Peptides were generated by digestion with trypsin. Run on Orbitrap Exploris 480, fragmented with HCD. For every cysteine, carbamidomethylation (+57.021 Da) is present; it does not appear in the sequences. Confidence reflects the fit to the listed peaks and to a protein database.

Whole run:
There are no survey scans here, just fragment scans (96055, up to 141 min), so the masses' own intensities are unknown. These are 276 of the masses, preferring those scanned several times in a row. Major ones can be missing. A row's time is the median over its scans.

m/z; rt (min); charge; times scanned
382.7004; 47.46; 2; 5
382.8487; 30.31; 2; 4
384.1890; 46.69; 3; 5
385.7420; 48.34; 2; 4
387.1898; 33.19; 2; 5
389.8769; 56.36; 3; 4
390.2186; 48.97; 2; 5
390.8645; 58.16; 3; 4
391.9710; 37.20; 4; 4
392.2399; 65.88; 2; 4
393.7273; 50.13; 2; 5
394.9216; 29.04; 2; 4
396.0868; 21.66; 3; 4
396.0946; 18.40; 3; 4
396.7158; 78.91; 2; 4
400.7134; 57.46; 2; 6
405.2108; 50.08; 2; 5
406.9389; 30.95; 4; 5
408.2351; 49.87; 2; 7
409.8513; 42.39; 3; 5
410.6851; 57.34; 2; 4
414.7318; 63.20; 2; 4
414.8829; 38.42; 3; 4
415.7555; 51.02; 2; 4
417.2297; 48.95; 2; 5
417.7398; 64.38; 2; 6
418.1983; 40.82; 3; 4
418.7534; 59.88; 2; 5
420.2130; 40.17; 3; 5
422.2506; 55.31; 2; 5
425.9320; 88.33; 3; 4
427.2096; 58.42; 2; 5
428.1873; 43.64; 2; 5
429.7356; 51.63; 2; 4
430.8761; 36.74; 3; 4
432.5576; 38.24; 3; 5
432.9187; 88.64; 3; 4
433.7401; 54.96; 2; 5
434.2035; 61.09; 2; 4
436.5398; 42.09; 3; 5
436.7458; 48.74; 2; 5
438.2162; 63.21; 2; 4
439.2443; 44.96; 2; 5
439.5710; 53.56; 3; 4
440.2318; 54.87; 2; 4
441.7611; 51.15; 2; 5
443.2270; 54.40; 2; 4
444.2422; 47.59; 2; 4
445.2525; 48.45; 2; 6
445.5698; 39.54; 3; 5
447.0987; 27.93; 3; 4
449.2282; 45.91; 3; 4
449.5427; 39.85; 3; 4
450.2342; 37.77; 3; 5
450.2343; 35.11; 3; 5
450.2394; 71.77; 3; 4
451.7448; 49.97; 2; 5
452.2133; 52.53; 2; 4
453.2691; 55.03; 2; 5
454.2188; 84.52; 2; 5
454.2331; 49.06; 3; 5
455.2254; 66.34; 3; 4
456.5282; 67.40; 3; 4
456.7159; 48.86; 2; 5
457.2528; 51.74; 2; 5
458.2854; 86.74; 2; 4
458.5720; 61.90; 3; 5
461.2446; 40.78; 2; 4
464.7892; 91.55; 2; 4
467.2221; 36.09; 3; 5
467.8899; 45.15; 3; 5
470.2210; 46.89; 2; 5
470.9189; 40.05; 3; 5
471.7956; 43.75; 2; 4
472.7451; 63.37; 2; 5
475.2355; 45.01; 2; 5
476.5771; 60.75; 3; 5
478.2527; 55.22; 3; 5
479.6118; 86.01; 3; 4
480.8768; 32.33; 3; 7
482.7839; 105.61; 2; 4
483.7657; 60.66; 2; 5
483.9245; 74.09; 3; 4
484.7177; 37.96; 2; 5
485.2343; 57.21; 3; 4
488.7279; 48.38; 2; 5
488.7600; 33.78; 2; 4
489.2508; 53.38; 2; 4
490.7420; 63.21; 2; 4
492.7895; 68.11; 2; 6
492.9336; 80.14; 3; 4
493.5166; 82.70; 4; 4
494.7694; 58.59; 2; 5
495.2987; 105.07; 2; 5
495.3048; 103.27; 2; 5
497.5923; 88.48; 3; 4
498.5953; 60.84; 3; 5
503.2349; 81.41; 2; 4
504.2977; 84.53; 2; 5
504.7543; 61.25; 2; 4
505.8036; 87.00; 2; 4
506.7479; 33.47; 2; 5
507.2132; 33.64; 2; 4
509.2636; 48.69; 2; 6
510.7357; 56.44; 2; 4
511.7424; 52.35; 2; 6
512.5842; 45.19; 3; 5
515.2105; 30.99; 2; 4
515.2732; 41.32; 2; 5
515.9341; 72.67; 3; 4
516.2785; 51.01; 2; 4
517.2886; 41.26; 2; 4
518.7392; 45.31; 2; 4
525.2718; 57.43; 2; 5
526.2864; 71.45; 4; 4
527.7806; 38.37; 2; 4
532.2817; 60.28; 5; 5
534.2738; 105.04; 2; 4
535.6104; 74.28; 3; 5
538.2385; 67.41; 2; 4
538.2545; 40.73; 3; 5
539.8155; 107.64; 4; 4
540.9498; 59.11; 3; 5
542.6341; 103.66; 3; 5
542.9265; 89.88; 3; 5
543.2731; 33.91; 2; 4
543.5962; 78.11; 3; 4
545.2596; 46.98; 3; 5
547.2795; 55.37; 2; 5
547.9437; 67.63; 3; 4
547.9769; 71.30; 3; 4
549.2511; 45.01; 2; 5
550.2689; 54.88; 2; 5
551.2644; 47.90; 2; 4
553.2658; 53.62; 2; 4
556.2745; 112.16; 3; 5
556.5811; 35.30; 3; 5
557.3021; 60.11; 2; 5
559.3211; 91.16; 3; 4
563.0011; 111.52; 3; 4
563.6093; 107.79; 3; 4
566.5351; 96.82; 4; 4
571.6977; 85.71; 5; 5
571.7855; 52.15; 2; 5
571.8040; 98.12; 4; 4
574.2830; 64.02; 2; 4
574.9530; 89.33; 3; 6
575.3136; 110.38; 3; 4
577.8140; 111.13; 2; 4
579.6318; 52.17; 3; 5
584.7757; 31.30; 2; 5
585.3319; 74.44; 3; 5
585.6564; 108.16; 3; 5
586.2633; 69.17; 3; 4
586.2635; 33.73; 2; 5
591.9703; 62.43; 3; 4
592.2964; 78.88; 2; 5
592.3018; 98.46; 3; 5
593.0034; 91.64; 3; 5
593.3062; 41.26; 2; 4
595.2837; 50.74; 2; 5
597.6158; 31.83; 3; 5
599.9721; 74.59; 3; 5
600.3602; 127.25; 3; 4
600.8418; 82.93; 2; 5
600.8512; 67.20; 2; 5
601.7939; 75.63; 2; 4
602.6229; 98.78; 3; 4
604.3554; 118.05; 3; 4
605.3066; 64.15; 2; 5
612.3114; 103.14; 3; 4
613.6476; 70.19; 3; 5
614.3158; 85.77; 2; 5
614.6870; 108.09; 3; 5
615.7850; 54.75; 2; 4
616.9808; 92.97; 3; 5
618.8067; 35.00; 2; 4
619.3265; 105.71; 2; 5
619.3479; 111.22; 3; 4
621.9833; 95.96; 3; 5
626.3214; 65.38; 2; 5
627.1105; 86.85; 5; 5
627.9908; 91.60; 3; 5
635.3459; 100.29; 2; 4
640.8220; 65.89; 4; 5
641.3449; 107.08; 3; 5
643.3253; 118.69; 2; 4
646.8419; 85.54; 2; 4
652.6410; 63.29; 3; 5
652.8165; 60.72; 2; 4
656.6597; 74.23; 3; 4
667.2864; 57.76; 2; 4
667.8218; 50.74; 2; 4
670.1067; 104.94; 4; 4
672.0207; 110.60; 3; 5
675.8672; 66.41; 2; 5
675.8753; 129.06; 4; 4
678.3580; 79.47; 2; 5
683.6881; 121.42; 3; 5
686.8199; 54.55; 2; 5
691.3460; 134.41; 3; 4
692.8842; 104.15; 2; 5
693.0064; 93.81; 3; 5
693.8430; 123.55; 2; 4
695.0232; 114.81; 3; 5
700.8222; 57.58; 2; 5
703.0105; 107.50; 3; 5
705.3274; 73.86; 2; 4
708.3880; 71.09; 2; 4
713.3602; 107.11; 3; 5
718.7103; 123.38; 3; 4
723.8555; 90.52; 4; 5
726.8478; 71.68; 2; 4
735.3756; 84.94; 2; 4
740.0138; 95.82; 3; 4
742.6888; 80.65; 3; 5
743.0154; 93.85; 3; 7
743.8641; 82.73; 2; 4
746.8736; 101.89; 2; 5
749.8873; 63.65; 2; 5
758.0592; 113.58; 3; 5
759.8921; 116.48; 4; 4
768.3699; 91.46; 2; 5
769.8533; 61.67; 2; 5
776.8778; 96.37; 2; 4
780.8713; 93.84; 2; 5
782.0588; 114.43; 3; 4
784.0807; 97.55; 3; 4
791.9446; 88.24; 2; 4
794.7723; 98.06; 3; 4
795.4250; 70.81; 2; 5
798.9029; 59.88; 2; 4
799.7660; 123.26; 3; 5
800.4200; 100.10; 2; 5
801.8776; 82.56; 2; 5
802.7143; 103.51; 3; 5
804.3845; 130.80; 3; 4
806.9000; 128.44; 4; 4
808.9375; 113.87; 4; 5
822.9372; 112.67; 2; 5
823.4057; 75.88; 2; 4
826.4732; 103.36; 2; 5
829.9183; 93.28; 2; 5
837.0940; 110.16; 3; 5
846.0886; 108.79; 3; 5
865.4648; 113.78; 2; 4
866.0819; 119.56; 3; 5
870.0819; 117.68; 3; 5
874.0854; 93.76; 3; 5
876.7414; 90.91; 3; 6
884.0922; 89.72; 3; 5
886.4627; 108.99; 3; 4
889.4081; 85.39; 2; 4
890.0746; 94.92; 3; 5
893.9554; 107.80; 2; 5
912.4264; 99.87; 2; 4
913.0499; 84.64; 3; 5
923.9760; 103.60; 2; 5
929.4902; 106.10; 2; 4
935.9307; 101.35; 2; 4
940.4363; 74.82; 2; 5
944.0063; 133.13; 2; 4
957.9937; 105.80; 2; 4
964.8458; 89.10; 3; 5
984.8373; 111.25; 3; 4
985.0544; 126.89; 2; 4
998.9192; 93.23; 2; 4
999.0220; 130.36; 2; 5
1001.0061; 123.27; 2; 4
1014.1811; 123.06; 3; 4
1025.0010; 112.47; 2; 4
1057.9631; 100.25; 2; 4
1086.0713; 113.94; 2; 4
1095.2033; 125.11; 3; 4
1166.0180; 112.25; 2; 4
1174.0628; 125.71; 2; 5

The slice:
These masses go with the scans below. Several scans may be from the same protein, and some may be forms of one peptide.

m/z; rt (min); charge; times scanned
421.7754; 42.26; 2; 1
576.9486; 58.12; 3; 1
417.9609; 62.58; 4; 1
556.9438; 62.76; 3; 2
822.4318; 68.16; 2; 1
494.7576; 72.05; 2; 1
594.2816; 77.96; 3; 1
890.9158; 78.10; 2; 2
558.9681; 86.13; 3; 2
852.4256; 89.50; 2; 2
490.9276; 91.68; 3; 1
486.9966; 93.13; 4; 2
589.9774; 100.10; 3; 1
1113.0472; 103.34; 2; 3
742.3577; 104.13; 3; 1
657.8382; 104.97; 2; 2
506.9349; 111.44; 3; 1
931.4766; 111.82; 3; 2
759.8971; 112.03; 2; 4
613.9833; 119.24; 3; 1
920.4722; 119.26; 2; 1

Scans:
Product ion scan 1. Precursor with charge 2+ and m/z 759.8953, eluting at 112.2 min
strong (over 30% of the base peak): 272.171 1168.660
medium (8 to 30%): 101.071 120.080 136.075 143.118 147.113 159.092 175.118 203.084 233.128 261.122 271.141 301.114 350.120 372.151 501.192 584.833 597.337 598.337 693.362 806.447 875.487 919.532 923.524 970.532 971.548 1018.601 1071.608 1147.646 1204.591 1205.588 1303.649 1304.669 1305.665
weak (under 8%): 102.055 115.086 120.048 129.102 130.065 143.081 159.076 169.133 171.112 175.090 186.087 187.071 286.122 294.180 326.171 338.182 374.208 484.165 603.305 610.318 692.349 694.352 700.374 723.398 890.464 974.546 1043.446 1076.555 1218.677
Proposed sequence: DANAEVILNQLYR
Probability correct: 0.99
From: DNA gyrase subunit A (gyrA, Q1MGM8, Rhizobium johnstonii)
Peak identities: 101.07 -> imm. Q; 102.06 -> imm. E; 136.08 -> imm. Y; 159.08 -> a(2)+; 175.12 -> y(1)+; 187.07 -> b(2)+; 301.11 -> b(3)+; 338.18 -> y(2)+; 372.15 -> b(4)+; 484.17 -> b(5)-NH3+; 501.19 -> b(5)+; 693.36 -> y(5)+; 806.45 -> y(6)+; 919.53 -> y(7)+; 1018.60 -> y(8)+; 1147.65 -> y(9)+; 1218.68 -> y(10)+

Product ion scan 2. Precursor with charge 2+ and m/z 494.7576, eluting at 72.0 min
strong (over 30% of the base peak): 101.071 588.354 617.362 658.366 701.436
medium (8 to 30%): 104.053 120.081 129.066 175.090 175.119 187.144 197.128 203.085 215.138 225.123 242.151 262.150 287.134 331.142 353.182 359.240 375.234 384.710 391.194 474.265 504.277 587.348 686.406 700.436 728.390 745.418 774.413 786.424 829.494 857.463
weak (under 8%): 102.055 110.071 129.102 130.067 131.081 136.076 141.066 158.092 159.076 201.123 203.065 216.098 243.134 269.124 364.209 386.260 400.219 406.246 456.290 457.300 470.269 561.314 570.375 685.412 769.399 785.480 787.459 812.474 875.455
Proposed sequence: MAQPWSLR
Probability correct: 0.99
From: DNA gyrase subunit A (gyrA, Q1MGM8, Rhizobium johnstonii)
Peak identities: 101.07 -> imm. Q; 104.05 -> imm. M; 158.09 -> y(1)-NH3+; 175.09 -> a(2)+; 175.12 -> y(1)+; 203.09 -> b(2)+; 331.14 -> b(3)+; 375.23 -> y(3)+; 384.71 -> y(6)-H2O++; 561.31 -> y(4)+; 658.37 -> y(5)+; 769.40 -> y(6)-NH3+; 786.42 -> y(6)+; 857.46 -> y(7)+
Likely also present: ASQLIDLAR, charge 2, m/z 493.79; its peaks: 159.08 -> b(2)+; 287.13 -> b(3)+; 359.24 -> y(3)+; 400.22 -> b(4)+; 474.27 -> y(4)+; 587.35 -> y(5)+; 700.44 -> y(6)+

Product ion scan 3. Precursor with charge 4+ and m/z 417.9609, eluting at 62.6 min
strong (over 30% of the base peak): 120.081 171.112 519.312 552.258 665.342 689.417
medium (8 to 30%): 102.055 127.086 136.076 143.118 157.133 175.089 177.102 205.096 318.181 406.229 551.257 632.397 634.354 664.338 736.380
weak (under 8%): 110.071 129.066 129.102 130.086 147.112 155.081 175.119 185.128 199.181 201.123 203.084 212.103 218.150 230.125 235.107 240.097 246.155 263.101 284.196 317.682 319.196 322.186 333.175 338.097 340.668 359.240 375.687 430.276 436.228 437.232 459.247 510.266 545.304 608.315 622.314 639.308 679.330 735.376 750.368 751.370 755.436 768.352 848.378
Proposed sequence: FHPHGNSAIYDALAR
Probability correct: 0.90
From: DNA gyrase subunit A (gyrA, Q1MGM8, Rhizobium johnstonii)
Peak identities: 110.07 -> imm. H; 120.08 -> imm. F; 136.08 -> imm. Y; 175.12 -> y(1)+; 246.16 -> y(2)+; 359.24 -> y(3)+; 430.28 -> y(4)+; 545.30 -> y(5)+; 848.38 -> b(8)+
Likely also present: FGIISTAK, charge 2, m/z 418.75; its peaks: 147.11 -> y(1)+; 205.10 -> b(2)+; 218.15 -> y(2)+; 318.18 -> b(3)+; 319.20 -> y(3)+; 406.23 -> y(4)+; 519.31 -> y(5)+; 632.40 -> y(6)+; 689.42 -> y(7)+

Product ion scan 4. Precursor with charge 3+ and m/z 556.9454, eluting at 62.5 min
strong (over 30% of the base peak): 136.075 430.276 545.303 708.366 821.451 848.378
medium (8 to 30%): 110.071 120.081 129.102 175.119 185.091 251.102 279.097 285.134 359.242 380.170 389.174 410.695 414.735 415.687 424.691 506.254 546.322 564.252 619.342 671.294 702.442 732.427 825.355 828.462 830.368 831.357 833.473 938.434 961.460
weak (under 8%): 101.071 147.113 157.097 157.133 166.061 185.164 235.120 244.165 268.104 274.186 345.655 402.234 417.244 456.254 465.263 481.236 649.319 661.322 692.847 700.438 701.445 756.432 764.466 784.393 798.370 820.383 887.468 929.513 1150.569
Same neutral mass as scan 3, at another charge and at about the same time. The peaks in common include scan 3's b(8)+, y(1)+, y(3)+, y(4)+ and y(5)+.
Proposed sequence: FHPHGNSAIYDALAR
Probability correct: 0.99
From: DNA gyrase subunit A (gyrA, Q1MGM8, Rhizobium johnstonii)
Peak identities: 110.07 -> imm. H; 120.08 -> imm. F; 136.08 -> imm. Y; 175.12 -> y(1)+; 235.12 -> int. HP; 251.10 -> int. YD-CO; 279.10 -> int. YD; 285.13 -> b(2)+; 345.66 -> b(6)++; 359.24 -> y(3)+; 380.17 -> b(7)-H2O++; 389.17 -> b(7)++; 415.69 -> b(8)-H2O++; 424.69 -> b(8)++; 430.28 -> y(4)+; 481.24 -> b(9)++; 545.30 -> y(5)+; 564.25 -> int. PHGNSA; 692.85 -> y(13)++; 708.37 -> y(6)+; 820.38 -> a(8)+; 821.45 -> y(7)+; 830.37 -> b(8)-H2O+; 831.36 -> b(8)-NH3+; 848.38 -> b(8)+; 961.46 -> b(9)+
Likely also present: M[Oxidation]LSHGEPGLIINTGSK, charge 3, m/z 557.29; its peaks: 147.11 -> y(1)+; 506.25 -> y(5)+; 619.34 -> y(6)+; 732.43 -> y(7)+; 825.36 -> b(8)+; 938.43 -> b(9)+

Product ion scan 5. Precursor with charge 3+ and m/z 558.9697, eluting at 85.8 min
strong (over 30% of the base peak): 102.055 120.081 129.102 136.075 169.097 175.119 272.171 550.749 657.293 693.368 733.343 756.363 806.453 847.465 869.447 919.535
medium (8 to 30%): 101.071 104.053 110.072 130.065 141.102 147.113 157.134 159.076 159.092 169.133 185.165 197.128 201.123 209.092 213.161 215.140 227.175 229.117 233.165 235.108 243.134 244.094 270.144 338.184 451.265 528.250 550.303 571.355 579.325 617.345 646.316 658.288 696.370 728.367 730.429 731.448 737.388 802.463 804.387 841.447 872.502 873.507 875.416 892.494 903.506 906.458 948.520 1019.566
Compared with scan 1, the neutral mass is about 156.11 Da heavier. Recurring here: that scan's y(1)+, y(2)+, y(5)+, y(6)+ and y(7)+. Moved by the same mass: that scan's b(4)+ to 528.25 (b(5)+ here), b(5)+ to 657.29 (b(6)+ here).
Proposed sequence: RDANAEVILNQLYR
Probability correct: 0.99
From: DNA gyrase subunit A (gyrA, Q1MGM8, Rhizobium johnstonii)
Peak identities: 101.07 -> imm. Q; 102.06 -> imm. E; 136.08 -> imm. Y; 175.12 -> y(1)+; 338.18 -> y(2)+; 451.27 -> y(3)+; 528.25 -> b(5)+; 579.33 -> y(4)+; 657.29 -> b(6)+; 693.37 -> y(5)+; 728.37 -> a(7)+; 756.36 -> b(7)+; 806.45 -> y(6)+; 841.45 -> a(8)+; 869.45 -> b(8)+; 919.54 -> y(7)+

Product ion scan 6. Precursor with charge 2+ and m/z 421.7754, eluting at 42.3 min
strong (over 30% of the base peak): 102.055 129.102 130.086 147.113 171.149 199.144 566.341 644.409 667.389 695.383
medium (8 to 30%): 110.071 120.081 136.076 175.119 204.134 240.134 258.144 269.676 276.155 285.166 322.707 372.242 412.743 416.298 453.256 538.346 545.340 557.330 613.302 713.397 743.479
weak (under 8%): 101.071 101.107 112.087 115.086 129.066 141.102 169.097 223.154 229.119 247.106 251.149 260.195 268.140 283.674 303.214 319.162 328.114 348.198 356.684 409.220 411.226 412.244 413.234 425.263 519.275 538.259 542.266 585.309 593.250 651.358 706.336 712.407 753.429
Proposed sequence: VVVELKR
Probability correct: 0.99
From: DNA gyrase subunit A (gyrA, Q1MGM8, Rhizobium johnstonii)
Peak identities: 101.11 -> imm. K; 102.06 -> imm. E; 112.09 -> imm. R-NH3; 171.15 -> a(2)+; 175.12 -> y(1)+; 199.14 -> b(2)+; 303.21 -> y(2)+; 322.71 -> y(5)++; 372.24 -> y(6)++; 416.30 -> y(3)+; 545.34 -> y(4)+; 644.41 -> y(5)+; 743.48 -> y(6)+

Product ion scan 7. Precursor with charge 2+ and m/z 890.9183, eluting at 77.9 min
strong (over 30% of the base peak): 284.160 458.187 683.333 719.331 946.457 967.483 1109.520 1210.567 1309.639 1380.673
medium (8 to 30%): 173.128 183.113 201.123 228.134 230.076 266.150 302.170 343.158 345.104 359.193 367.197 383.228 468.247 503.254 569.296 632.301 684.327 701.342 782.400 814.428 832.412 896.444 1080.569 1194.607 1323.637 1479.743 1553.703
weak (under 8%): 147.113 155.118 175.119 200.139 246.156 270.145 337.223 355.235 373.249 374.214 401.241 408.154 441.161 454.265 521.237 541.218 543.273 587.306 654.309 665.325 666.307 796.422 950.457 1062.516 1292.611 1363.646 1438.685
Proposed sequence: INDDLTYNLSEEQAR
Probability correct: 0.99
From: DNA gyrase subunit A (gyrA, Q1MGM8, Rhizobium johnstonii)
Peak identities: 175.12 -> y(1)+; 200.14 -> a(2)+; 228.13 -> b(2)+; 246.16 -> y(2)+; 343.16 -> b(3)+; 345.10 -> int. NDD; 374.21 -> y(3)+; 441.16 -> b(4)-NH3+; 458.19 -> b(4)+; 503.25 -> y(4)+; 632.30 -> y(5)+; 654.31 -> b(6)-H2O+; 719.33 -> y(6)+; 832.41 -> y(7)+; 946.46 -> y(8)+; 1062.52 -> b(9)+; 1109.52 -> y(9)+; 1210.57 -> y(10)+; 1438.69 -> y(12)+; 1553.70 -> y(13)+
Likely also present: LSTVADNIANVNTTGYK, charge 2, m/z 890.96; its peaks: 147.11 -> y(1)+; 201.12 -> b(2)+; 302.17 -> b(3)+; 367.20 -> y(3)+; 401.24 -> b(4)+; 468.25 -> y(4)+; 569.30 -> y(5)+; 587.31 -> b(6)+; 683.33 -> y(6)+; 701.34 -> b(7)+; 782.40 -> y(7)+; 814.43 -> b(8)+; 896.44 -> y(8)+; 967.48 -> y(9)+; 1080.57 -> y(10)+; 1194.61 -> y(11)+; 1309.64 -> y(12)+; 1380.67 -> y(13)+; 1479.74 -> y(14)+

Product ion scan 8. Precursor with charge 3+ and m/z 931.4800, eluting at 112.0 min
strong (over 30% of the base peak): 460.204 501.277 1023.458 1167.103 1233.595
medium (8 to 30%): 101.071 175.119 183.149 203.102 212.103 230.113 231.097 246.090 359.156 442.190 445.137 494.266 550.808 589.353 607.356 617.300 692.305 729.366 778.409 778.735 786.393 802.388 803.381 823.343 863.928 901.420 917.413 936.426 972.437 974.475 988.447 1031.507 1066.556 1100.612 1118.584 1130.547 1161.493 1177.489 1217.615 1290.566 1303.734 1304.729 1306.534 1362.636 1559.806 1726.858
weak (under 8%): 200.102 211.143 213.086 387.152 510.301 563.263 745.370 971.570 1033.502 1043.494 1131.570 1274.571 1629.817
Proposed sequence: TEQTPPGGGKLPPGIEPISIMEEMQR
Probability correct: 0.90
From: DNA gyrase subunit A (gyrA, Q1MGM8, Rhizobium johnstonii)
Peak identities: 101.07 -> imm. Q; 175.12 -> y(1)+; 183.15 -> int. LP-CO; 203.10 -> a(2)+; 211.14 -> int. LP; 212.10 -> int. PGG; 213.09 -> b(2)-H2O+; 230.11 -> int. QT; 231.10 -> b(2)+; 359.16 -> b(3)+; 442.19 -> b(4)-H2O+; 460.20 -> b(4)+; 510.30 -> int. PGGGKL; 563.26 -> y(4)+; 617.30 -> y(10)++; 692.31 -> y(5)+; 729.37 -> y(12)-H2O++; 823.34 -> y(6)+; 863.93 -> y(15)++; 936.43 -> y(7)+; 1023.46 -> y(8)+; 1066.56 -> b(11)+; 1118.58 -> y(21)++; 1167.10 -> y(22)++; 1217.62 -> y(23)++; 1233.60 -> y(10)+; 1362.64 -> y(11)+; 1559.81 -> b(16)+; 1726.86 -> y(15)+
Likely also present: NM[Oxidation]ITGAAQMDGAILVCSAADGPMPQTR, charge 3, m/z 931.43; its peaks: 501.28 -> y(4)+; 786.39 -> y(7)+; 901.42 -> y(8)+; 1043.49 -> y(10)+; 1177.49 -> b(12)+

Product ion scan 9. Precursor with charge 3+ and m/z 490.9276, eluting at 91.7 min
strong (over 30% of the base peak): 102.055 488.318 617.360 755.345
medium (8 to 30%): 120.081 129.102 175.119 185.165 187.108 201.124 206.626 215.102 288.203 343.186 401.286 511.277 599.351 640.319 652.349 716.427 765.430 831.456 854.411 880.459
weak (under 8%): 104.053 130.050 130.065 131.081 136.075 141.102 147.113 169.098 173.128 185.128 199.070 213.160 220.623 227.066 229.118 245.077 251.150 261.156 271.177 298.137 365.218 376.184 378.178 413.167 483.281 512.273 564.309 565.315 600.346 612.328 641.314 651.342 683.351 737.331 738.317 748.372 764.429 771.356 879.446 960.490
Proposed sequence: RWPAEDVESLIR
Probability correct: 0.99
From: DNA gyrase subunit A (gyrA, Q1MGM8, Rhizobium johnstonii)
Peak identities: 102.06 -> imm. E; 141.10 -> int. PA-CO; 169.10 -> int. PA; 173.13 -> int. SL-CO; 175.12 -> y(1)+; 187.11 -> int. DV-CO; 201.12 -> int. SL; 215.10 -> int. DV; 220.62 -> b(3)++; 227.07 -> int. ED-H2O; 229.12 -> int. VE; 245.08 -> int. ED; 271.18 -> y(2)-NH3+; 288.20 -> y(2)+; 298.14 -> int. PAE; 343.19 -> b(2)+; 378.18 -> b(6)++; 401.29 -> y(3)+; 413.17 -> int. PAED; 483.28 -> a(4)+; 488.32 -> y(4)+; 511.28 -> b(4)+; 599.35 -> y(5)-H2O+; 612.33 -> a(5)+; 617.36 -> y(5)+; 640.32 -> b(5)+; 716.43 -> y(6)+; 737.33 -> b(6)-H2O+; 738.32 -> b(6)-NH3+; 755.35 -> b(6)+; 831.46 -> y(7)+; 854.41 -> b(7)+; 960.49 -> y(8)+

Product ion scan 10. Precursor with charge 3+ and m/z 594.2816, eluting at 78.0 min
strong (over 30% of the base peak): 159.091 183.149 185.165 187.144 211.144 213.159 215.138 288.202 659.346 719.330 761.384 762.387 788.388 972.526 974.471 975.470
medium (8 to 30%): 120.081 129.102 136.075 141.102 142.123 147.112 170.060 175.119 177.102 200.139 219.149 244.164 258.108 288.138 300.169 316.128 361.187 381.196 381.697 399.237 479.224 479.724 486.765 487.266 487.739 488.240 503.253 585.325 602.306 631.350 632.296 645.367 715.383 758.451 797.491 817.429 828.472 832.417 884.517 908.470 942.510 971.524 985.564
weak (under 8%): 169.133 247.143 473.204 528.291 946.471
The same neutral mass as scan 7, at another charge and at about the same time. The peaks in common include that scan's y(1)+, y(4)+, y(5)+, y(6)+, y(7)+ and y(8)+.
Proposed sequence: INDDLTYNLSEEQAR
Probability correct: 0.90
From: DNA gyrase subunit A (gyrA, Q1MGM8, Rhizobium johnstonii)
Peak identities: 136.08 -> imm. Y; 175.12 -> y(1)+; 200.14 -> a(2)+; 503.25 -> y(4)+; 632.30 -> y(5)+; 719.33 -> y(6)+; 832.42 -> y(7)+; 946.47 -> y(8)+
Likely also present: VLWEGAQDIR, charge 2, m/z 593.81; its peaks: 213.16 -> b(2)+; 288.20 -> y(2)+; 399.24 -> b(3)+; 659.35 -> y(6)+; 788.39 -> y(7)+; 974.47 -> y(8)+

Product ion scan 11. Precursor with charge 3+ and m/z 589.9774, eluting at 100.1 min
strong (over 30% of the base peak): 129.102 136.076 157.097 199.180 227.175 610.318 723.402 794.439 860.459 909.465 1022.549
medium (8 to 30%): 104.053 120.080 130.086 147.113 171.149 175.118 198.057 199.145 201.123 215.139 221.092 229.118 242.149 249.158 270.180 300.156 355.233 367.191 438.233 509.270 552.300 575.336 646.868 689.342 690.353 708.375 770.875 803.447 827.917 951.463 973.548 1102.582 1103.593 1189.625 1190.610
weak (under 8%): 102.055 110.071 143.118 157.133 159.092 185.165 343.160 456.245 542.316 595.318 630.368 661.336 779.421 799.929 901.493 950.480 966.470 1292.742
Proposed sequence: ILYGMSELGIDWNKK via the M+1 peak
Probability correct: 0.99
From: DNA gyrase subunit A (gyrA, Q1MGM8, Rhizobium johnstonii)
Peak identities: 102.06 -> imm. E; 104.05 -> imm. M; 129.10 -> y(1)-H2O+; 130.09 -> y(1)-NH3+; 136.08 -> imm. Y; 147.11 -> y(1)+; 159.09 -> imm. W; 199.18 -> a(2)+; 227.18 -> b(2)+; 300.16 -> int. ELG; 575.34 -> y(4)+; 595.32 -> y(10)++; 689.34 -> y(12)++; 690.35 -> y(5)+; 770.88 -> y(13)++; 803.45 -> y(6)+; 860.46 -> y(7)+; 973.55 -> y(8)+; 1102.58 -> y(9)+; 1103.59 -> y(9)+ isotope; 1189.63 -> y(10)+

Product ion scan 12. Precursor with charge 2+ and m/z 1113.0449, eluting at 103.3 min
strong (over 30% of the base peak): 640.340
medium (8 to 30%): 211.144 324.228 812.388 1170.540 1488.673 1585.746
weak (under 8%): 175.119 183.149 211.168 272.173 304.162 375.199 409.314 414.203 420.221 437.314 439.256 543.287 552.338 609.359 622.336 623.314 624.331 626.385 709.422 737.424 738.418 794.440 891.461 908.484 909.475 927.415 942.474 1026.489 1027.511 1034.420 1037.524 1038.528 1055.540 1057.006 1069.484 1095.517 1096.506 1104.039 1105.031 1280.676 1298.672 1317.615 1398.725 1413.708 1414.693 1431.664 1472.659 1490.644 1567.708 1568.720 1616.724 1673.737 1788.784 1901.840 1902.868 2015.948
Proposed sequence: LPLIDGQGNFGSVDGDPPAAER
Probability correct: 0.98
From: DNA gyrase subunit A (gyrA, Q1MGM8, Rhizobium johnstonii)
Peak identities: 175.12 -> y(1)+; 183.15 -> a(2)+; 211.14 -> b(2)+; 304.16 -> y(2)+; 324.23 -> b(3)+; 375.20 -> y(3)+; 409.31 -> a(4)+; 437.31 -> b(4)+; 439.26 -> int. PLID; 543.29 -> y(5)+; 552.34 -> b(5)+; 609.36 -> b(6)+; 622.34 -> y(6)-H2O+; 623.31 -> y(6)-NH3+; 624.33 -> int. PLIDGQ; 640.34 -> y(6)+; 709.42 -> a(7)+; 737.42 -> b(7)+; 794.44 -> b(8)+; 812.39 -> y(8)+; 891.46 -> b(9)-NH3+; 908.48 -> b(9)+; 927.42 -> y(9)+; 1026.49 -> y(10)+; 1038.53 -> b(10)-NH3+; 1055.54 -> b(10)+; 1095.52 -> y(11)-H2O+; 1104.04 -> prec-H2O++; 1170.54 -> y(12)+; 1280.68 -> b(13)-H2O+; 1298.67 -> b(13)+; 1317.62 -> y(13)+; 1413.71 -> b(14)+; 1431.66 -> y(14)+; 1488.67 -> y(15)+; 1568.72 -> b(16)-NH3+; 1585.75 -> b(16)+; 1616.72 -> y(16)+; 1673.74 -> y(17)+; 1788.78 -> y(18)+; 1901.84 -> y(19)+

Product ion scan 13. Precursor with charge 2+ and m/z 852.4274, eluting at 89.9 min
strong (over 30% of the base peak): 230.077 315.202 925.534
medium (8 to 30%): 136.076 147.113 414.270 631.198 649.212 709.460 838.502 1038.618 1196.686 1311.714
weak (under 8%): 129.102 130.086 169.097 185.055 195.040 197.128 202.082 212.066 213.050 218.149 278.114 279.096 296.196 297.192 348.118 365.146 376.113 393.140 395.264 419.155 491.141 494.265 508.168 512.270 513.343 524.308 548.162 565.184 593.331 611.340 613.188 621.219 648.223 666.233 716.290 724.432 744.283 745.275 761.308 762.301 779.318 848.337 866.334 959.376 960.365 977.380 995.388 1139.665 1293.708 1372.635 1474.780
Proposed sequence: DNYDGTLSEPVVVPAK
Probability correct: 0.99
From: DNA gyrase subunit A (gyrA, Q1MGM8, Rhizobium johnstonii)
Peak identities: 129.10 -> y(1)-H2O+; 130.09 -> y(1)-NH3+; 136.08 -> imm. Y; 147.11 -> y(1)+; 169.10 -> int. PA; 197.13 -> int. PV; 202.08 -> a(2)+; 212.07 -> b(2)-H2O+; 213.05 -> b(2)-NH3+; 218.15 -> y(2)+; 230.08 -> b(2)+; 278.11 -> int. NY; 279.10 -> int. YD; 296.20 -> int. PVV; 297.19 -> y(3)-H2O+; 315.20 -> y(3)+; 365.15 -> a(3)+; 376.11 -> b(3)-NH3+; 393.14 -> b(3)+; 395.26 -> int. PVVV; 414.27 -> y(4)+; 491.14 -> b(4)-NH3+; 508.17 -> b(4)+; 513.34 -> y(5)+; 548.16 -> b(5)-NH3+; 565.18 -> b(5)+; 648.22 -> b(6)-H2O+; 649.21 -> b(6)-NH3+; 666.23 -> b(6)+; 709.46 -> y(7)+; 761.31 -> b(7)-H2O+; 779.32 -> b(7)+; 838.50 -> y(8)+; 848.34 -> b(8)-H2O+; 925.53 -> y(9)+; 977.38 -> b(9)-H2O+; 995.39 -> b(9)+; 1038.62 -> y(10)+; 1139.67 -> y(11)+; 1196.69 -> y(12)+; 1293.71 -> y(13)-H2O+; 1311.71 -> y(13)+; 1372.64 -> b(13)-NH3+; 1474.78 -> y(14)+

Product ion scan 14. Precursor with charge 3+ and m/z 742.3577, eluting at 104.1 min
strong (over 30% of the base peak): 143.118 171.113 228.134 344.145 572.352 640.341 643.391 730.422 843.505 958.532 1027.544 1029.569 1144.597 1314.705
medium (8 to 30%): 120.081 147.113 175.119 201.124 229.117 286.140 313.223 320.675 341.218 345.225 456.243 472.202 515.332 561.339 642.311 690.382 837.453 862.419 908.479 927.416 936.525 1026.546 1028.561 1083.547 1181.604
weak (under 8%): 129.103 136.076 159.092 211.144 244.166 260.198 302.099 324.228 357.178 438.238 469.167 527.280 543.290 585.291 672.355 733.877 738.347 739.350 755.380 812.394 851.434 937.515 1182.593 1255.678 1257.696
The same neutral mass as scan 12, in a different charge state. Shared peaks include that scan's b(2)+, b(3)+, b(9)+, y(1)+, y(5)+, y(6)+, y(8)+ and y(9)+.
Proposed sequence: LPLIDGQGNFGSVDGDPPAAER
Probability correct: 0.90
From: DNA gyrase subunit A (gyrA, Q1MGM8, Rhizobium johnstonii)
Peak identities: 120.08 -> imm. F; 175.12 -> y(1)+; 211.14 -> b(2)+; 320.68 -> y(6)++; 324.23 -> b(3)+; 543.29 -> y(5)+; 640.34 -> y(6)+; 738.35 -> y(7)-NH3+; 812.39 -> y(8)+; 908.48 -> b(9)+; 927.42 -> y(9)+; 1181.60 -> b(12)-H2O+; 1182.59 -> b(12)-NH3+
Likely also present: AVGLDADLSAGGLGLR, charge 2, m/z 742.91; its peaks: 171.11 -> b(2)+; 228.13 -> b(3)+; 341.22 -> b(4)+; 345.23 -> y(3)+; 456.24 -> b(5)+; 515.33 -> y(5)+; 527.28 -> b(6)+; 572.35 -> y(6)+; 642.31 -> b(7)+; 643.39 -> y(7)+; 730.42 -> y(8)+; 843.51 -> y(9)+; 958.53 -> y(10)+; 1029.57 -> y(11)+; 1144.60 -> y(12)+; 1314.71 -> y(14)+

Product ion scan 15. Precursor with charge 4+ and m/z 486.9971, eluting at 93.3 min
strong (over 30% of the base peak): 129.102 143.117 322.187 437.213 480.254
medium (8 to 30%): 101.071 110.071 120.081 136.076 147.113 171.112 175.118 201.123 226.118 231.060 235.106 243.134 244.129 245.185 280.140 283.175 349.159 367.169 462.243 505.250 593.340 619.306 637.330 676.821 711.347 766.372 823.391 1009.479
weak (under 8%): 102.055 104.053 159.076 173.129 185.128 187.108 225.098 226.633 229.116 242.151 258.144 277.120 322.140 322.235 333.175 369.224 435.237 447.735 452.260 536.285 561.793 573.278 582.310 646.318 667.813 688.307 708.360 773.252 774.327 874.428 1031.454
Proposed sequence: AAHSLLDDLDKETVDFR
Probability correct: 0.99
From: DNA gyrase subunit A (gyrA, Q1MGM8, Rhizobium johnstonii)
Peak identities: 102.06 -> imm. E; 110.07 -> imm. H; 120.08 -> imm. F; 173.13 -> int. SL-CO; 175.12 -> y(1)+; 201.12 -> int. SL; 225.10 -> int. HS; 229.12 -> int. LD; 231.06 -> int. DD; 244.13 -> int. DK; 258.14 -> int. KE; 280.14 -> b(3)+; 322.19 -> y(2)+; 349.16 -> b(4)-H2O+; 367.17 -> b(4)+; 437.21 -> y(3)+; 447.74 -> y(7)++; 452.26 -> a(5)+; 462.24 -> b(5)-H2O+; 480.25 -> b(5)+; 505.25 -> y(8)++; 536.29 -> y(4)+; 561.79 -> y(9)++; 593.34 -> b(6)+; 619.31 -> y(10)++; 637.33 -> y(5)+; 646.32 -> b(12)-NH3++; 667.81 -> y(11)-H2O++; 676.82 -> y(11)++; 708.36 -> b(7)+; 766.37 -> y(6)+; 823.39 -> b(8)+; 1009.48 -> y(8)+

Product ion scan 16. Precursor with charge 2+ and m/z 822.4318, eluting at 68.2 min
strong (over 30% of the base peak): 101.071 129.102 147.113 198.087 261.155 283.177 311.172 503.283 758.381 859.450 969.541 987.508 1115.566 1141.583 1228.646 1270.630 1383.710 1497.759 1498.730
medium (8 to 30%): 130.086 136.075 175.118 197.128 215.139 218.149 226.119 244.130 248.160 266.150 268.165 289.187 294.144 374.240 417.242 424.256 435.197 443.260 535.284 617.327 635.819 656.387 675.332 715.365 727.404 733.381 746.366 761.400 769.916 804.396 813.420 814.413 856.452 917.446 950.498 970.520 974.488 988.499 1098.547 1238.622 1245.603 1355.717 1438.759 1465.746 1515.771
Proposed sequence: LTALGRDEIGDELNK
Probability correct: 0.99
From: DNA gyrase subunit A (gyrA, Q1MGM8, Rhizobium johnstonii)
Peak identities: 129.10 -> y(1)-H2O+; 130.09 -> y(1)-NH3+; 147.11 -> y(1)+; 197.13 -> b(2)-H2O+; 215.14 -> b(2)+; 244.13 -> y(2)-NH3+; 261.16 -> y(2)+; 268.17 -> b(3)-H2O+; 374.24 -> y(3)+; 503.28 -> y(4)+; 635.82 -> b(12)++; 675.33 -> y(6)+; 715.37 -> y(13)++; 727.40 -> b(7)+; 813.42 -> prec-H2O++; 856.45 -> b(8)+; 917.45 -> y(8)+; 969.54 -> b(9)+; 1141.58 -> b(11)+; 1245.60 -> y(11)+; 1270.63 -> b(12)+; 1355.72 -> a(13)+; 1383.71 -> b(13)+; 1497.76 -> b(14)+

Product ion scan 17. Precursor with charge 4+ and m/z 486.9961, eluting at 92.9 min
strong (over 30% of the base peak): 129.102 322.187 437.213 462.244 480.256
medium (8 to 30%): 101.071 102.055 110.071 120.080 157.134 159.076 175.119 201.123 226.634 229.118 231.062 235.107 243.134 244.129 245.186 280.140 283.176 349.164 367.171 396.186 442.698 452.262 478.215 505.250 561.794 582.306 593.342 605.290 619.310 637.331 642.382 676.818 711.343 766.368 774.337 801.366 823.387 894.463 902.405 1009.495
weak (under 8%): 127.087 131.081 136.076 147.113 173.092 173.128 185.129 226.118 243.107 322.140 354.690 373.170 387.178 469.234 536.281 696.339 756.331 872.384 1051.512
The same precursor as scan 15 and at about the same time. Recurring here: scan 15's y(4)+, y(5)+, y(6)+, y(8)+, y(8)++, y(9)++, y(10)++ and y(11)++.
Proposed sequence: AAHSLLDDLDKETVDFR
Probability correct: 0.99
From: DNA gyrase subunit A (gyrA, Q1MGM8, Rhizobium johnstonii)
Peak identities: 102.06 -> imm. E; 110.07 -> imm. H; 120.08 -> imm. F; 173.13 -> int. SL-CO; 175.12 -> y(1)+; 201.12 -> int. SL; 229.12 -> int. LD; 231.06 -> int. DD; 244.13 -> int. DK; 280.14 -> b(3)+; 322.19 -> y(2)+; 349.16 -> b(4)-H2O+; 354.69 -> b(7)++; 367.17 -> b(4)+; 373.17 -> int. DKE; 437.21 -> y(3)+; 452.26 -> a(5)+; 462.24 -> b(5)-H2O+; 469.23 -> y(16)++++; 480.26 -> b(5)+; 505.25 -> y(8)++; 536.28 -> y(4)+; 561.79 -> y(9)++; 593.34 -> b(6)+; 619.31 -> y(10)++; 637.33 -> y(5)+; 676.82 -> y(11)++; 696.34 -> b(13)-H2O++; 766.37 -> y(6)+; 823.39 -> b(8)+; 894.46 -> y(7)+; 1009.50 -> y(8)+; 1051.51 -> b(10)+

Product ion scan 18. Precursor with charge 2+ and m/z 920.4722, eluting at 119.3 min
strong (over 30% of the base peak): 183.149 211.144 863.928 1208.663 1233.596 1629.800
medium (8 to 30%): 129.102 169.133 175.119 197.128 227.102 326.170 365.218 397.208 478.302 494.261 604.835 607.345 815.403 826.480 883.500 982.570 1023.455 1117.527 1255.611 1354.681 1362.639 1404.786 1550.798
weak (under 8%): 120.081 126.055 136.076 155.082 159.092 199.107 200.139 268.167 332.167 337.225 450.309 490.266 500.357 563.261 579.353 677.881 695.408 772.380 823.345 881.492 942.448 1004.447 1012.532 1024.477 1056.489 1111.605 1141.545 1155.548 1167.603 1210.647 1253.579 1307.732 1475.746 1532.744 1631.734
Relative to scan 8, this peptide measures about 952.49 Da lighter. The peaks in common include scan 8's y(1)+, y(4)+, y(6)+, y(8)+, y(10)+, y(11)+ and y(15)++.
Proposed sequence: LPPGIEPISIMEEMQR
Probability correct: 0.99
From: DNA gyrase subunit A (gyrA, Q1MGM8, Rhizobium johnstonii)
Peak identities: 155.08 -> int. PG; 175.12 -> y(1)+; 183.15 -> a(2)+; 199.11 -> int. EP-CO; 211.14 -> b(2)+; 227.10 -> int. EP; 268.17 -> int. PGI; 332.17 -> int. SIM; 337.23 -> a(4)+; 365.22 -> b(4)+; 397.21 -> int. PGIE; 450.31 -> a(5)+; 478.30 -> b(5)+; 494.26 -> int. PPGIE; 563.26 -> y(4)+; 579.35 -> a(6)+; 607.35 -> b(6)+; 815.40 -> y(14)++; 823.35 -> y(6)+; 863.93 -> y(15)++; 1023.46 -> y(8)+; 1233.60 -> y(10)+; 1362.64 -> y(11)+; 1532.74 -> y(13)+; 1629.80 -> y(14)+
Likely also present: AKPEVGLWMENVPVPEVGPNDVLIR, charge 3, m/z 920.16; its peaks: 200.14 -> b(2)+; 500.36 -> y(4)+; 695.41 -> b(7)+; 826.48 -> y(7)+; 881.49 -> b(8)+; 883.50 -> y(8)+; 982.57 -> y(9)+; 1012.53 -> b(9)+; 1111.61 -> y(10)+; 1208.66 -> y(11)+; 1255.61 -> b(11)+; 1307.73 -> y(12)+; 1354.68 -> b(12)+; 1404.79 -> y(13)+; 1550.80 -> b(14)+

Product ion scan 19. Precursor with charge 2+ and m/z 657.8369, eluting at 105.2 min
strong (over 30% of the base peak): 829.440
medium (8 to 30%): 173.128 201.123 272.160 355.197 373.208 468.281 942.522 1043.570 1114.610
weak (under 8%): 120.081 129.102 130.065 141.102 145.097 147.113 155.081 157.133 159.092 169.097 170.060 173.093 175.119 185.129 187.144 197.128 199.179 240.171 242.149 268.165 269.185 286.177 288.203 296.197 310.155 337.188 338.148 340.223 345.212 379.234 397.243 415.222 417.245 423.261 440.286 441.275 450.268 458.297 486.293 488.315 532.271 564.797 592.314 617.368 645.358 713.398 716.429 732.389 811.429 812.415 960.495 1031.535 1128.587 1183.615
Relative to scan 9, this peptide measures about 156.10 Da lighter. The peaks in common include scan 9's y(1)+, y(2)+, y(4)+, y(6)+ and y(8)+.
Proposed sequence: WPAEDVESLIR
Probability correct: 0.90
From: DNA gyrase subunit A (gyrA, Q1MGM8, Rhizobium johnstonii)
Peak identities: 159.09 -> imm. W; 175.12 -> y(1)+; 288.20 -> y(2)+; 488.32 -> y(4)+; 564.80 -> y(10)++; 716.43 -> y(6)+; 960.50 -> y(8)+; 1031.54 -> y(9)+; 1128.59 -> y(10)+
Likely also present: SLATLPSLDELR, charge 2, m/z 657.87; its peaks: 201.12 -> b(2)+; 272.16 -> b(3)+; 373.21 -> b(4)+; 417.25 -> y(3)+; 486.29 -> b(5)+; 532.27 -> y(4)+; 645.36 -> y(5)+; 732.39 -> y(6)+; 829.44 -> y(7)+; 942.52 -> y(8)+; 1043.57 -> y(9)+; 1114.61 -> y(10)+

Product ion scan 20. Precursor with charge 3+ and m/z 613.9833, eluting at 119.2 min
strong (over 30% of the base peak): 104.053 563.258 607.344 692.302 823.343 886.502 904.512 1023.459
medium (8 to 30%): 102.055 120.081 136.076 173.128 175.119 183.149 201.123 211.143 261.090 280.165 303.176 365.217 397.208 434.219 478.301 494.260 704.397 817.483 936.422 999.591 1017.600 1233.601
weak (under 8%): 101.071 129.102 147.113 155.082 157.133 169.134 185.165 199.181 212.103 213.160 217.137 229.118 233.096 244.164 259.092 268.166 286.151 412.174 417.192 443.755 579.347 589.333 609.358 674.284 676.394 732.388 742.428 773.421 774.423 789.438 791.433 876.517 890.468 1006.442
Same neutral mass as scan 18, in a different charge state and at about the same time. Shared peaks include scan 18's b(4)+, b(5)+, b(6)+, y(1)+, y(4)+, y(6)+, y(8)+ and y(10)+.
Proposed sequence: LPPGIEPISIMEEMQR
Probability correct: 0.98
From: DNA gyrase subunit A (gyrA, Q1MGM8, Rhizobium johnstonii)
Peak identities: 101.07 -> imm. Q; 102.06 -> imm. E; 104.05 -> imm. M; 155.08 -> int. PG; 173.13 -> int. IS-CO; 175.12 -> y(1)+; 183.15 -> a(2)+; 201.12 -> int. IS; 211.14 -> b(2)+; 233.10 -> int. ME-CO; 259.09 -> int. EE; 261.09 -> int. ME; 268.17 -> int. PGI; 286.15 -> y(2)-NH3+; 303.18 -> y(2)+; 365.22 -> b(4)+; 397.21 -> int. PGIE; 412.17 -> y(6)++; 417.19 -> y(3)-NH3+; 434.22 -> y(3)+; 478.30 -> b(5)+; 494.26 -> int. PPGIE; 563.26 -> y(4)+; 579.35 -> a(6)+; 589.33 -> b(6)-H2O+; 607.34 -> b(6)+; 692.30 -> y(5)+; 704.40 -> b(7)+; 817.48 -> b(8)+; 823.34 -> y(6)+; 876.52 -> a(9)+; 886.50 -> b(9)-H2O+; 904.51 -> b(9)+; 936.42 -> y(7)+; 999.59 -> b(10)-H2O+; 1006.44 -> y(8)-NH3+; 1017.60 -> b(10)+; 1023.46 -> y(8)+; 1233.60 -> y(10)+

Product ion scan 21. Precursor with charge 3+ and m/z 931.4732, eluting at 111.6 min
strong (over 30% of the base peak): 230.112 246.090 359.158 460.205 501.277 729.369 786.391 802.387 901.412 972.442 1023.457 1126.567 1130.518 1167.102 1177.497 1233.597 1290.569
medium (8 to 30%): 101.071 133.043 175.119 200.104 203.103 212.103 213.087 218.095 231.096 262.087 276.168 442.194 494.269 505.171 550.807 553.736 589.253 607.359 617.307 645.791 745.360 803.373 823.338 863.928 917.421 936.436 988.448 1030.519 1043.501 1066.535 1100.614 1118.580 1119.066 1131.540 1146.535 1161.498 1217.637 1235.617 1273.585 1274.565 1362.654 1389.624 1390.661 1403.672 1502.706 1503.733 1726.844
Same precursor as scan 8 and at about the same time. Shared peaks include that scan's y(10)+, y(10)++, y(11)+, y(15)+, y(15)++, y(21)++, y(22)++ and y(23)++.
Proposed sequence: TEQTPPGGGKLPPGIEPISIMEEMQR
Probability correct: 0.90
From: DNA gyrase subunit A (gyrA, Q1MGM8, Rhizobium johnstonii)
Peak identities: 101.07 -> imm. Q; 175.12 -> y(1)+; 203.10 -> a(2)+; 212.10 -> int. PGG; 213.09 -> b(2)-H2O+; 231.10 -> b(2)+; 359.16 -> b(3)+; 442.19 -> b(4)-H2O+; 460.21 -> b(4)+; 494.27 -> int. PPGGGK; 617.31 -> y(10)++; 729.37 -> y(12)-H2O++; 823.34 -> y(6)+; 863.93 -> y(15)++; 936.44 -> y(7)+; 1023.46 -> y(8)+; 1066.54 -> b(11)+; 1118.58 -> y(21)++; 1167.10 -> y(22)++; 1217.64 -> y(23)++; 1233.60 -> y(10)+; 1362.65 -> y(11)+; 1726.84 -> y(15)+
Likely also present: NM[Oxidation]ITGAAQMDGAILVCSAADGPMPQTR, charge 3, m/z 931.43; its peaks: 262.09 -> b(2)+; 276.17 -> y(2)+; 501.28 -> y(4)+; 786.39 -> y(7)+; 803.37 -> b(8)+; 1130.52 -> y(11)+; 1177.50 -> b(12)+; 1389.62 -> y(13)+; 1403.67 -> b(14)+; 1502.71 -> y(14)+

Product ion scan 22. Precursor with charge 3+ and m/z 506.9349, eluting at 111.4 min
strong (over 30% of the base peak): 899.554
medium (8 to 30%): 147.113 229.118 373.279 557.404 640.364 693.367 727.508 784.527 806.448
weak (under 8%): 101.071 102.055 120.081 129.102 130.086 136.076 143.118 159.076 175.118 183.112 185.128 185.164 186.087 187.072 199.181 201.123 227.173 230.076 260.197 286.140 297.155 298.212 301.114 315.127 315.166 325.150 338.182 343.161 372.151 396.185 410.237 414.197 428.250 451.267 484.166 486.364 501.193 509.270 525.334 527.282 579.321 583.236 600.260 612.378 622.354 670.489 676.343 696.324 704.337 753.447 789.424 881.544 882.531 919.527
Same neutral mass as scan 1, at another charge. The peaks in common include scan 1's b(3)+, b(4)+, b(5)+, y(1)+, y(2)+, y(5)+, y(6)+ and y(7)+.
Proposed sequence: DANAEVILNQLYR
Probability correct: 0.99
From: DNA gyrase subunit A (gyrA, Q1MGM8, Rhizobium johnstonii)
Peak identities: 101.07 -> imm. Q; 102.06 -> imm. E; 136.08 -> imm. Y; 159.08 -> a(2)+; 175.12 -> y(1)+; 187.07 -> b(2)+; 301.11 -> b(3)+; 315.13 -> int. NAE; 338.18 -> y(2)+; 372.15 -> b(4)+; 414.20 -> int. NAEV; 451.27 -> y(3)+; 484.17 -> b(5)-NH3+; 501.19 -> b(5)+; 579.32 -> y(4)+; 583.24 -> b(6)-NH3+; 600.26 -> b(6)+; 676.34 -> y(5)-NH3+; 693.37 -> y(5)+; 696.32 -> b(7)-NH3+; 789.42 -> y(6)-NH3+; 806.45 -> y(6)+; 919.53 -> y(7)+

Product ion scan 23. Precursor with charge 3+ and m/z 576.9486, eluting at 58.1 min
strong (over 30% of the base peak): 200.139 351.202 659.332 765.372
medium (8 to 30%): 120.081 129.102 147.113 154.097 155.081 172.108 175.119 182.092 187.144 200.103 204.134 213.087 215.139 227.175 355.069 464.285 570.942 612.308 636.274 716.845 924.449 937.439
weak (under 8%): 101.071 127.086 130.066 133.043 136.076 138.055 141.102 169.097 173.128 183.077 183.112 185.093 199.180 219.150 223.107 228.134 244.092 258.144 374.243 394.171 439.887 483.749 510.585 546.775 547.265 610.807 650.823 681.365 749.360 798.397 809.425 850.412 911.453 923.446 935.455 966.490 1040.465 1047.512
Proposed sequence: QAPDPQSAREELMTR
Probability correct: 0.90
From: DNA gyrase subunit A (gyrA, Q1MGM8, Rhizobium johnstonii)
Peak identities: 101.07 -> a(1)+; 172.11 -> a(2)+; 175.12 -> y(1)+; 182.09 -> b(2)-H2O+; 183.08 -> b(2)-NH3+; 200.10 -> b(2)+; 394.17 -> b(4)-H2O+; 510.59 -> y(13)+++; 546.78 -> y(9)++; 570.94 -> prec-H2O+++; 610.81 -> y(10)++; 650.82 -> y(11)-NH3++; 659.33 -> y(11)++; 716.85 -> y(12)++; 765.37 -> y(13)++

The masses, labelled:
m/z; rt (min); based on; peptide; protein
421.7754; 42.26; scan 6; VVVELKR; gyrA
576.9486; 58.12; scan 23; QAPDPQSAREELMTR; gyrA
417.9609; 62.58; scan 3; FHPHGNSAIYDALAR; gyrA
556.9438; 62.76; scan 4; FHPHGNSAIYDALAR; gyrA
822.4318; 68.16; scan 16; LTALGRDEIGDELNK; gyrA
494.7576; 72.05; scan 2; MAQPWSLR; gyrA
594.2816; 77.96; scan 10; INDDLTYNLSEEQAR; gyrA
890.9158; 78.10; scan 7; INDDLTYNLSEEQAR; gyrA
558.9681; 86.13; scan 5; RDANAEVILNQLYR; gyrA
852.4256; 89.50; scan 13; DNYDGTLSEPVVVPAK; gyrA
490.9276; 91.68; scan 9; RWPAEDVESLIR; gyrA
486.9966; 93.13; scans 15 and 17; AAHSLLDDLDKETVDFR; gyrA
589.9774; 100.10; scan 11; ILYGMSELGIDWNKK via the M+1 peak; gyrA
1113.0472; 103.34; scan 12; LPLIDGQGNFGSVDGDPPAAER; gyrA
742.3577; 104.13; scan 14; LPLIDGQGNFGSVDGDPPAAER; gyrA
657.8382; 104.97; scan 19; WPAEDVESLIR; gyrA
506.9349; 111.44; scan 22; DANAEVILNQLYR; gyrA
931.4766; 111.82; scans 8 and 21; TEQTPPGGGKLPPGIEPISIMEEMQR; gyrA
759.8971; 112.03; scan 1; DANAEVILNQLYR; gyrA
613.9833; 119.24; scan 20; LPPGIEPISIMEEMQR; gyrA
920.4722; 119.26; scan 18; LPPGIEPISIMEEMQR; gyrA

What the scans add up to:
- Scans 1, 2, 3, 4, 5, 6, 7, 8, 9, 10, 11, 12, 13, 14, 15, 16, 17, 18, 19, 20, 21, 22 and 23: 16 peptides of DNA gyrase subunit A (gyrA, Q1MGM8, Rhizobium johnstonii). These scans cover residues 2-27, 56-70, 85-129, 138-170, 310-329, 406-432, 441-455 and 465-479 of its 945 residues.